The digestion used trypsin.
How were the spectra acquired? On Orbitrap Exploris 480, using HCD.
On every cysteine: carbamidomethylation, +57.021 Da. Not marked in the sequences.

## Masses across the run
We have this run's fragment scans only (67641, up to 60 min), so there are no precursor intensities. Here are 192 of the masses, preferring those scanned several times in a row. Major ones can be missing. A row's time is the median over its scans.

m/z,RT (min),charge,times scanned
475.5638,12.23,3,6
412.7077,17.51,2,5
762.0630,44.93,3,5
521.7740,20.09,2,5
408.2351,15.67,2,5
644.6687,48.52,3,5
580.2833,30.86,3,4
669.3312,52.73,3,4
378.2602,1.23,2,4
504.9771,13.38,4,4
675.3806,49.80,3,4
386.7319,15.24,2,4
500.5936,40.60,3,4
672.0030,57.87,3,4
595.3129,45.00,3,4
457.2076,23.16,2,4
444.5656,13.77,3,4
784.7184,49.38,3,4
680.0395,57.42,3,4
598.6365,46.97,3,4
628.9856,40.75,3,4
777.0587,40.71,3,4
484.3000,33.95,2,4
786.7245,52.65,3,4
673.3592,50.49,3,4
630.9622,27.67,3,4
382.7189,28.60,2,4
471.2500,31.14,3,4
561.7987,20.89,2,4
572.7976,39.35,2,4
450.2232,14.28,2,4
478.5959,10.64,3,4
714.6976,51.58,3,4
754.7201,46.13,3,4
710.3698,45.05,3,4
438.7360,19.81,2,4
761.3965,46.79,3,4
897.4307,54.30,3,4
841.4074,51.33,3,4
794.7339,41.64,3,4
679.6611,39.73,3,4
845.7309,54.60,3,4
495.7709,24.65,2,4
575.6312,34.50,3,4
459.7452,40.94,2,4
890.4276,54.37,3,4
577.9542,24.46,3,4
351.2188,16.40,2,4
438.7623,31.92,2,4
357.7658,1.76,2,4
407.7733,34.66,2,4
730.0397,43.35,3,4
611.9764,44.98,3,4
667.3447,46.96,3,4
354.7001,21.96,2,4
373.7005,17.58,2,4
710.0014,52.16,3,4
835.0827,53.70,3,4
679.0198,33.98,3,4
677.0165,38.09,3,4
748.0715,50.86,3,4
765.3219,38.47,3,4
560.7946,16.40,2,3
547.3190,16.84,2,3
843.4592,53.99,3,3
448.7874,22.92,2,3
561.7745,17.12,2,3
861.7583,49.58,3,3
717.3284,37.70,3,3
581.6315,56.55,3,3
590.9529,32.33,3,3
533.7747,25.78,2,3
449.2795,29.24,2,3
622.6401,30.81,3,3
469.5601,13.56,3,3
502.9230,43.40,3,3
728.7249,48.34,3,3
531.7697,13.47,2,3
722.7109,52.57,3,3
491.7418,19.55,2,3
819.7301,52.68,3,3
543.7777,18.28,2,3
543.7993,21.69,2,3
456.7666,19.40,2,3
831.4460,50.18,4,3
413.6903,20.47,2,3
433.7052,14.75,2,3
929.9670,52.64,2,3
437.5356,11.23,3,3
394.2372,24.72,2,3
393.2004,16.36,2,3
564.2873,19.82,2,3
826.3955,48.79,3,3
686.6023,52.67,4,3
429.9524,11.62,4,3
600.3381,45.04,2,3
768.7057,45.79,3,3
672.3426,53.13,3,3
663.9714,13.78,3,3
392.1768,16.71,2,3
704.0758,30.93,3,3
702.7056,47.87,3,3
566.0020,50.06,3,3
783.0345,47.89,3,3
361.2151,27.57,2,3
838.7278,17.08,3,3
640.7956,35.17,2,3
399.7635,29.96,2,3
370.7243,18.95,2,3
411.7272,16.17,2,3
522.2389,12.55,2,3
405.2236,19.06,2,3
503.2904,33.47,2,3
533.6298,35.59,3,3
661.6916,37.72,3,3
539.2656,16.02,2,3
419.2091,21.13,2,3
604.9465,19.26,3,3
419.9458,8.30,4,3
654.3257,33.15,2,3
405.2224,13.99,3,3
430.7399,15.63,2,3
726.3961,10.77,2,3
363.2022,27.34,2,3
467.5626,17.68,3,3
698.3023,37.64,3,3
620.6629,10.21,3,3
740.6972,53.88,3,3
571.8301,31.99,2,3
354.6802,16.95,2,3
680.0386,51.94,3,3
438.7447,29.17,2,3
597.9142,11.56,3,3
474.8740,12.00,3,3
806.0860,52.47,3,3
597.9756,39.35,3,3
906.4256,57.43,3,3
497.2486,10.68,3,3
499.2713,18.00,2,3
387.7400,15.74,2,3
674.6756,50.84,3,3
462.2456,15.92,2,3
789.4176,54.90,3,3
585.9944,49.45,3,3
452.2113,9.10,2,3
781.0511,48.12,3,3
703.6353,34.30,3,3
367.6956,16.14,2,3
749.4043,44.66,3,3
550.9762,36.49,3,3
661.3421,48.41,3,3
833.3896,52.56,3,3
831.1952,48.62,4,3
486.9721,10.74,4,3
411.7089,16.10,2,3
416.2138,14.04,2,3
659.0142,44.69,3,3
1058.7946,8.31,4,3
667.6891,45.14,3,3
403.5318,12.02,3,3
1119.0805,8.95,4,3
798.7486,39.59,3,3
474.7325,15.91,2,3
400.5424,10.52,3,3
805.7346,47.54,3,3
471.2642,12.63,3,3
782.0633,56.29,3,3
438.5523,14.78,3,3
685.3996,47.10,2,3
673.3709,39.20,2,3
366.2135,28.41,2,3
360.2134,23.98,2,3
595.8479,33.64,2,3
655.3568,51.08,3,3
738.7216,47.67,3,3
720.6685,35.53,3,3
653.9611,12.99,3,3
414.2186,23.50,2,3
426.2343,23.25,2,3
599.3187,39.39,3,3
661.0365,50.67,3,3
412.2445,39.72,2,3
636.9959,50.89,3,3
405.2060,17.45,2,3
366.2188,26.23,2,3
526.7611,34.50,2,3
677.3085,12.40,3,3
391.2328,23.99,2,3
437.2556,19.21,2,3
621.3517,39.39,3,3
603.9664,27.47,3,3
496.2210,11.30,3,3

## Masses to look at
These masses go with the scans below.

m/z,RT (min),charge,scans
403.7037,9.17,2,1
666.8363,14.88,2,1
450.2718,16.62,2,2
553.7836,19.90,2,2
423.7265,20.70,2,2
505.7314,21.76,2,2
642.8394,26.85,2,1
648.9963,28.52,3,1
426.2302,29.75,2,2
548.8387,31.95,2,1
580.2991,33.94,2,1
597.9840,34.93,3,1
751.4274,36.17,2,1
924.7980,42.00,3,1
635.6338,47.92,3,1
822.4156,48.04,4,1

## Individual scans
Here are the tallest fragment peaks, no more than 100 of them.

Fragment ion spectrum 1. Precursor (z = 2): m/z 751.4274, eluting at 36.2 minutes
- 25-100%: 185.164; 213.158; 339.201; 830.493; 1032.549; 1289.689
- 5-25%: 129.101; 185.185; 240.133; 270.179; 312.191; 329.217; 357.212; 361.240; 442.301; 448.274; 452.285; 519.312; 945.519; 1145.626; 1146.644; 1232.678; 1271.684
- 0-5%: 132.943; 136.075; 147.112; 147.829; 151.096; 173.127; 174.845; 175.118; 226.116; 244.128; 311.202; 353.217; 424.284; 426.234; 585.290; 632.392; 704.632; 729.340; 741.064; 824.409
Marked peaks:
mz,ion
185.164,a2
1289.689,y13
830.493,y8
1032.549,y10
213.158,b2
339.201,b4-H2O
945.519,y9
1145.626,y11
357.212,b4
1232.678,y12
448.274,y4
270.179,b3
329.217,a4
519.312,y5
129.101,y1-H2O
312.191,int PTL
1271.684,y13-H2O
361.240,y3
452.285,b5-H2O
244.128,int VGS
147.112,y1
226.116,int VGS-H2O
632.392,y6
Likeliest peptide: IVGSISDPTLASTLK, 99%

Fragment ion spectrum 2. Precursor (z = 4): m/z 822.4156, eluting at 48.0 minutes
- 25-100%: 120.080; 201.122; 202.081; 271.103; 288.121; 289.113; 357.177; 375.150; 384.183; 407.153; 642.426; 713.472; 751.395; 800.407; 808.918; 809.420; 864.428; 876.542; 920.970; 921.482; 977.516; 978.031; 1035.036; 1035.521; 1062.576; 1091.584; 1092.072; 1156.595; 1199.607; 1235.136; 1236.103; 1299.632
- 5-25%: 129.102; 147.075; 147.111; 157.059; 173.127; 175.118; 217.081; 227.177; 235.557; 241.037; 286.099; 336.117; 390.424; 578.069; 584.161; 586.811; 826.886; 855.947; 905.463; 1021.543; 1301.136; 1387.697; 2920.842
Marked peaks:
mz,ion
864.428,y14^2
289.113,b3
1035.036,y17^2
1199.607,y20^2
202.081,b2
271.103,b3-H2O
1235.136,y21^2
920.970,y15^2
384.183,b4-H2O
1299.632,y22^2
357.177,int LNE
375.150,int SSEA
977.516,y16^2
120.080,immonium F
1091.584,y18^2
147.111,y1
129.102,y1-H2O
Likeliest peptide: SNSLLSSEASELDLLNERPFTQTDHEILK, 90%

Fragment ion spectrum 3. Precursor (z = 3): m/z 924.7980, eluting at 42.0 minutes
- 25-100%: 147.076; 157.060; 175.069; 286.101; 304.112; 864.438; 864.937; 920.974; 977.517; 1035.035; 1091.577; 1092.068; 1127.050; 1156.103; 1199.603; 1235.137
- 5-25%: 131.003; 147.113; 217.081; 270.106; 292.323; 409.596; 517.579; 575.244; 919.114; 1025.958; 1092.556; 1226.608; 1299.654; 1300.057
Against scan 2, the neutral mass is about 514.26 Da lighter. The peaks in common include scan 2's y14^2, y15^2, y16^2, y17^2, y18^2, y20^2, y21^2 and y22^2.
Marked peaks:
mz,ion
1199.603,y20^2
1035.035,y17^2
1235.137,y21^2
864.937,y14^2 13C
1091.577,y18^2
286.101,b3-H2O
1156.103,y19^2
977.517,y16^2
175.069,b2
920.974,y15^2
864.438,y14^2
304.112,b3
157.060,b2-H2O
147.076,a2
217.081,int SE
1226.608,y21-NH3^2
919.114,prec-NH3^3
1299.654,y22^2
147.113,y1
Likeliest peptide: SSEASELDLLNERPFTQTDHEILK, 90%

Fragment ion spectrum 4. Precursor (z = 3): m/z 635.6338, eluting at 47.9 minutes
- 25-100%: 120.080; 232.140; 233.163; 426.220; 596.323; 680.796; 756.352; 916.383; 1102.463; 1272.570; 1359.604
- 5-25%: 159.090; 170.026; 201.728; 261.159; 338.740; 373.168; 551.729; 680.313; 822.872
Marked peaks:
mz,ion
233.163,a2
120.080,immonium F
1102.463,y9
756.352,y7
426.220,y4
916.383,y8
1359.604,y12
596.323,y6
1272.570,y11
232.140,y2
680.313,y12^2
822.872,y15^2
159.090,immonium W
373.168,int DGLS
261.159,b2
551.729,y9^2
Likeliest peptide: IFDGLSGLWCCGLGHGR, 99%

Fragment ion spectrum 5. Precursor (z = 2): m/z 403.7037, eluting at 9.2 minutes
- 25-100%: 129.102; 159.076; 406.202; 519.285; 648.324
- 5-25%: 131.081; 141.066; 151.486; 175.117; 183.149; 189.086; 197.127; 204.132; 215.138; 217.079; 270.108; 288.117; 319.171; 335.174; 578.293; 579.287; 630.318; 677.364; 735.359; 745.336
Marked peaks:
mz,ion
406.202,y4
519.285,y5
648.324,y6
159.076,b2
270.108,b3-H2O
141.066,b2-H2O
319.171,y3
288.117,b3
131.081,a2
735.359,y7
217.079,int SE
630.318,y6-H2O
175.117,y1
189.086,int SE-CO
Likeliest peptide: ASEISSGR, 99%

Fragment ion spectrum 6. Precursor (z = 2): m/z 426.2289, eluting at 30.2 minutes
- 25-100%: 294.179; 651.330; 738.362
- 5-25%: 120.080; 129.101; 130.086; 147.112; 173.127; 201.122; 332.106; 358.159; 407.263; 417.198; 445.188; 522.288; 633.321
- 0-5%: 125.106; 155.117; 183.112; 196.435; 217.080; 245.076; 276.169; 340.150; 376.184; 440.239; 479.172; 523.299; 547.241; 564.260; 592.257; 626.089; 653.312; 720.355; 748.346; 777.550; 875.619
Marked peaks:
mz,ion
738.362,y6
294.179,y2
651.330,y5
173.127,a2
332.106,int SED
522.288,y4
201.122,b2
445.188,b4
407.263,y3
147.112,y1
129.101,y1-H2O
358.159,int EDL
120.080,immonium F
417.198,a4
633.321,y5-H2O
130.086,y1-NH3
720.355,y6-H2O
217.080,int SE
276.169,y2-H2O
245.076,int ED
340.150,int EDL-H2O
376.184,int DLF
183.112,b2-H2O
Likeliest peptide: LSEDLFK, 99%

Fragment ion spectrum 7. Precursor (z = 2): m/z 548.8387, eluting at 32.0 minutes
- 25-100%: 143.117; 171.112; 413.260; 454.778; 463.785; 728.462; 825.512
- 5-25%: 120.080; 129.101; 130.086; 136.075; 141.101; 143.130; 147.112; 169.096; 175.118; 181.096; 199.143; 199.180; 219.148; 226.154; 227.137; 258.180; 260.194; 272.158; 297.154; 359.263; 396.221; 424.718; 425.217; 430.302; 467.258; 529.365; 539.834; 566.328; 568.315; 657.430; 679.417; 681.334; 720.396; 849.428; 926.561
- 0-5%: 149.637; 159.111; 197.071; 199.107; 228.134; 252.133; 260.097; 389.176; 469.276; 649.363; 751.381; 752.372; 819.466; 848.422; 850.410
Marked peaks:
mz,ion
825.512,y8
413.260,y8^2
171.112,b2
143.117,a2
728.462,y7
454.778,y9-H2O^2
463.785,y9^2
272.158,b3
147.112,y1
467.258,int PAQVA
297.154,int PAQ
657.430,y6
169.096,int PA
129.101,y1-H2O
566.328,int PAQVAV
260.194,y2
141.101,int PA-CO
926.561,y9
130.086,y1-NH3
529.365,y5
539.834,prec-H2O^2
396.221,int PAQV
430.302,y4
359.263,y3
720.396,b8-H2O
181.096,int TP-H2O
819.466,b9-H2O
649.363,b7-H2O
199.107,int TP
228.134,int QV
Likeliest peptide: GLTPAQVAVLK, 99%

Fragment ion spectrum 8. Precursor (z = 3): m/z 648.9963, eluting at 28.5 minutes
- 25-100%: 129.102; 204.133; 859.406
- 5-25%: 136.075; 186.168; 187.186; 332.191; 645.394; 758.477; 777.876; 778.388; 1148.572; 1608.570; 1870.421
Marked peaks:
mz,ion
129.102,y1-H2O
859.406,y14^2
204.133,y2
777.876,y13^2
1148.572,y10
332.191,y3
758.477,y7
645.394,y6
136.075,immonium Y
Likeliest peptide: KVYYDKDCDLSIIQGK, 90%

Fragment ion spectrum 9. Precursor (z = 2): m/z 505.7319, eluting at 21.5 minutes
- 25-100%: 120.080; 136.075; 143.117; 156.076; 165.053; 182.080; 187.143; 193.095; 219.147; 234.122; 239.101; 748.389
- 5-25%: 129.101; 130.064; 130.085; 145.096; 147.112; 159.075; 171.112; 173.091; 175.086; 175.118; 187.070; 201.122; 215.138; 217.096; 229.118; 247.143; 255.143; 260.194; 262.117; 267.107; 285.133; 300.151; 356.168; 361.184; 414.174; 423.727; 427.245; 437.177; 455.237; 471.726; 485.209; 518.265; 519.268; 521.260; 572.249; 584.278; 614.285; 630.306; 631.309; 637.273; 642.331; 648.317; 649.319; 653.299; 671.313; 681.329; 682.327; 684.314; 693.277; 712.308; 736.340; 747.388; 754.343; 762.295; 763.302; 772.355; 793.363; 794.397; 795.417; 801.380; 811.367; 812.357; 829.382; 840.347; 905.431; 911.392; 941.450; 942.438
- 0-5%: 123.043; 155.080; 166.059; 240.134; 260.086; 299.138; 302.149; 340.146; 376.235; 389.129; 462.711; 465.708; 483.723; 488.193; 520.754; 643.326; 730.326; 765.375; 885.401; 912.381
Marked peaks:
mz,ion
136.075,immonium Y
182.080,y1
120.080,immonium F
239.101,y2
143.117,a2
584.278,b5
171.112,b2
829.382,b8
811.367,b8-H2O
485.209,int AFHE
455.237,b4
414.174,int FHE
911.392,y8
840.347,y7
754.343,b7-H2O
356.168,int AFH
671.313,b6
427.245,a4
653.299,b6-H2O
772.355,b7
801.380,a8
693.277,y6
340.146,y3
Likeliest peptide: VAFHESTGY, 99%

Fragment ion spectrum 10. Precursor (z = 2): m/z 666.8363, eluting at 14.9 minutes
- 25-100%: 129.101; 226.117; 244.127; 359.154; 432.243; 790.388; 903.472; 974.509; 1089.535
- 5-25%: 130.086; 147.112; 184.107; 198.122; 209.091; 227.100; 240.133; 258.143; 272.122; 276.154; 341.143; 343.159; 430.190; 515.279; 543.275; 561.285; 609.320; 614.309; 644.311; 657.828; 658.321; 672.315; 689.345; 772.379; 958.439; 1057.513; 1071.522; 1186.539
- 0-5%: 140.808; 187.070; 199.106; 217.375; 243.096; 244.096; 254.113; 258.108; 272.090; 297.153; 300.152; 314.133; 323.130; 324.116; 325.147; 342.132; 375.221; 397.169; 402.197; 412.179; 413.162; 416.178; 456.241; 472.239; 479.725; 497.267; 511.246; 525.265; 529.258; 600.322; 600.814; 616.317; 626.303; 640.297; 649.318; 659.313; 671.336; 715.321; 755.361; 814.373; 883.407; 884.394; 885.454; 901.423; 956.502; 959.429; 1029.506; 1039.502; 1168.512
Marked peaks:
mz,ion
1089.535,y10
790.388,y7
129.101,y1-H2O
974.509,y9
903.472,y8
226.117,b2-H2O
359.154,b3
244.127,b2
432.243,y4
543.275,b5
609.320,y11^2
430.190,b4
147.112,y1
276.154,y2
689.345,y6
561.285,y5
657.828,prec-H2O^2
658.321,prec-NH3^2
341.143,b3-H2O
258.143,y2-H2O
672.315,y6-NH3
515.279,a5
130.086,y1-NH3
958.439,b9
1057.513,b10
1071.522,y10-H2O
772.379,b7
227.100,b2-NH3
525.265,b5-H2O
402.197,a4
412.179,b4-H2O
1039.502,b10-H2O
375.221,y3
187.070,int DA
901.423,b8
671.336,y6-H2O
885.454,y8-H2O
300.152,int DAL
956.502,y9-H2O
416.178,int TQEG
258.108,int QE
529.258,b10^2
413.162,b4-NH3
883.407,b8-H2O
884.394,b8-NH3
472.239,int LTQE
479.725,b9^2
Likeliest peptide: DKDALTQEGVEK, 99%

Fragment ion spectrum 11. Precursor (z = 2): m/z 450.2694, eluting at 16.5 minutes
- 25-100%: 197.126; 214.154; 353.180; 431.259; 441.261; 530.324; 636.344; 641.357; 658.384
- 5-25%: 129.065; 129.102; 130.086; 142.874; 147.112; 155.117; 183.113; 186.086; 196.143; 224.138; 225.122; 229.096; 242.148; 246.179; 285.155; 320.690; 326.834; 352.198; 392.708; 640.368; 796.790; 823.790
Marked peaks:
mz,ion
441.261,prec-H2O^2
431.259,y4
214.154,a2
530.324,y5
641.357,y6-NH3
658.384,y6
353.180,b3-NH3
636.344,b6-H2O
147.112,y1
246.179,y2
224.138,b2-H2O
285.155,int QVG
130.086,y1-NH3
225.122,b2-NH3
129.102,y1-H2O
242.148,b2
352.198,b3-H2O
186.086,int GQ
Likeliest peptide: QIQVGQVK, 99%

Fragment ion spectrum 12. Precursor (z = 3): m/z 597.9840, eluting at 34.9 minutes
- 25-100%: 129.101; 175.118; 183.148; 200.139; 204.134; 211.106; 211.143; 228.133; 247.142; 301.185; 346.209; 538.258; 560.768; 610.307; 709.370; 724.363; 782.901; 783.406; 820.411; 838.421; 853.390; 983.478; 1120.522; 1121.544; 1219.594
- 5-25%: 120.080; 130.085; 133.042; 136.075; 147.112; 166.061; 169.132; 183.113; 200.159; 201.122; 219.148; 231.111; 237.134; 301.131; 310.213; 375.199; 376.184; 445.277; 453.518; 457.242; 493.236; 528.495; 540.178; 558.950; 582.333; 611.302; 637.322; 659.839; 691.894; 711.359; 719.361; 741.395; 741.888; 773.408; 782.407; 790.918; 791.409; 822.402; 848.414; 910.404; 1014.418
Marked peaks:
mz,ion
228.133,b2
560.768,y9^2
983.478,y8
820.411,y7
783.406,y13^2 13C
782.901,y13^2
1120.522,y9
200.139,a2
838.421,y14-NH3^2
247.142,int FV
211.106,b2-NH3
709.370,y12^2
610.307,y10^2
175.118,y1
1219.594,y10
346.209,int FVV
719.361,y6
120.080,immonium F
659.839,y11^2
136.075,immonium Y
375.199,b3
219.148,int FV-CO
445.277,int FVVV
237.134,int VH
457.242,b4-NH3
Likeliest peptide: VQFVVVHYTSTNLER, 99%

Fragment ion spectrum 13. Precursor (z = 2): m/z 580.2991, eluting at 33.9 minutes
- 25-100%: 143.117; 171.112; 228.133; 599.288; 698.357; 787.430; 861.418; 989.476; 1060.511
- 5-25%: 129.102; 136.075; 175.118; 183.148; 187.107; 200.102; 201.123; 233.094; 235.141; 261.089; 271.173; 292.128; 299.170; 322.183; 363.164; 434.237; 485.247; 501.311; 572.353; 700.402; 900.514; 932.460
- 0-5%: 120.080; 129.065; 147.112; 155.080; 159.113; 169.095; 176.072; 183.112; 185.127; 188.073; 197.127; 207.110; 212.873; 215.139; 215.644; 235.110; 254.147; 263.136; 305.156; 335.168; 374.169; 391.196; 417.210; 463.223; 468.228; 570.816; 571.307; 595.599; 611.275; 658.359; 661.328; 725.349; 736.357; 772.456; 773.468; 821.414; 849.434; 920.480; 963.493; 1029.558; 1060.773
Marked peaks:
mz,ion
989.476,y8
861.418,y6
143.117,a2
698.357,y5
1060.511,y9
228.133,b3
171.112,b2
599.288,y4
136.075,immonium Y
175.118,y1
932.460,y7
299.170,b4
271.173,a4
292.128,int GAY
200.102,int AGA
485.247,y3
363.164,int AGAY
322.183,y2
235.141,int YV-CO
120.080,immonium F
129.065,int AG
263.136,int YV
391.196,int GAYV
305.156,y2-NH3
Likeliest peptide: VAGAYVNYFR, 99%

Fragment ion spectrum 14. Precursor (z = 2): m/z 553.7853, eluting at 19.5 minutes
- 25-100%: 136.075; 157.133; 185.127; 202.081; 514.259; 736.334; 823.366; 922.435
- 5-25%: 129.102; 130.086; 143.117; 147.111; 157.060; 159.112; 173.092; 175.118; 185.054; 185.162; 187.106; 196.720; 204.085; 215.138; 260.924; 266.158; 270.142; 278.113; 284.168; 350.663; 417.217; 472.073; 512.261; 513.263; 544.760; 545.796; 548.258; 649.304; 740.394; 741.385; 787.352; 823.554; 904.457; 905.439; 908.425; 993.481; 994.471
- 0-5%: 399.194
Marked peaks:
mz,ion
823.366,y9
185.127,b2
157.133,a2
736.334,y8
922.435,y10
649.304,y7
548.258,y6
417.217,y5
993.481,y11
175.118,y1
187.106,int VS
159.112,int VS-CO
Likeliest peptide: LAVSSTMGGGAR, 99%

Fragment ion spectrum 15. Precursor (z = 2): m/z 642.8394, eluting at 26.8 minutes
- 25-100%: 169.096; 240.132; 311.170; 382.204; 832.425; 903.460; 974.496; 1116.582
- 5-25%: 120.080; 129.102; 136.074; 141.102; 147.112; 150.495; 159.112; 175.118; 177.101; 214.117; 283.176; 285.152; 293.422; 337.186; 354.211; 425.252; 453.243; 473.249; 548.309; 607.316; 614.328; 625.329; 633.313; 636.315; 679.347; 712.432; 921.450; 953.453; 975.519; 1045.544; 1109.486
Marked peaks:
mz,ion
832.425,y8
311.170,b4
974.496,y10
240.132,b3
903.460,y9
382.204,b5
1116.582,y12
169.096,b2
1045.544,y11
175.118,y1
141.102,a2
453.243,b6
283.176,a4
120.080,immonium F
354.211,a5
607.316,y13^2
285.152,int AAAA
214.117,int AAA
636.315,y6
Likeliest peptide: APAAAAPVFAAGDR, 99%

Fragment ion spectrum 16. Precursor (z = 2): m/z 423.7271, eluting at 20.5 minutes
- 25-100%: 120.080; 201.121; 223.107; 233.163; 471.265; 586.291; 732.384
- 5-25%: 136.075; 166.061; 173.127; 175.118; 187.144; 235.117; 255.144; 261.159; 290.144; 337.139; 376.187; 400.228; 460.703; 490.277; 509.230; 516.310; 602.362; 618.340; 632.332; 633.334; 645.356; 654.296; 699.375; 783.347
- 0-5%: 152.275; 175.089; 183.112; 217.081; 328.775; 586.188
Marked peaks:
mz,ion
586.291,y6
120.080,immonium F
233.163,a2
471.265,y5
699.375,y7
175.118,y1
400.228,y4
255.144,y2-NH3
376.187,b3
261.159,b2
Likeliest peptide: FLDAGAPR, 95%

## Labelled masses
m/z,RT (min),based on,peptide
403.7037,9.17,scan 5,ASEISSGR
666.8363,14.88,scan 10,DKDALTQEGVEK
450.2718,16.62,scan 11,QIQVGQVK
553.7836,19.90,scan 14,LAVSSTMGGGAR
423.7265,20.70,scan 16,FLDAGAPR
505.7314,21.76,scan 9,VAFHESTGY
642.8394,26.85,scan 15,APAAAAPVFAAGDR
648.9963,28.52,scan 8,KVYYDKDCDLSIIQGK
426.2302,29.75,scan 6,LSEDLFK
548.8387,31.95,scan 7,GLTPAQVAVLK
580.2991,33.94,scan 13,VAGAYVNYFR
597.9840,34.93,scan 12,VQFVVVHYTSTNLER
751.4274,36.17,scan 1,IVGSISDPTLASTLK
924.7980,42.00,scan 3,SSEASELDLLNERPFTQTDHEILK
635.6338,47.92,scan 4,IFDGLSGLWCCGLGHGR
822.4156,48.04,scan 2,SNSLLSSEASELDLLNERPFTQTDHEILK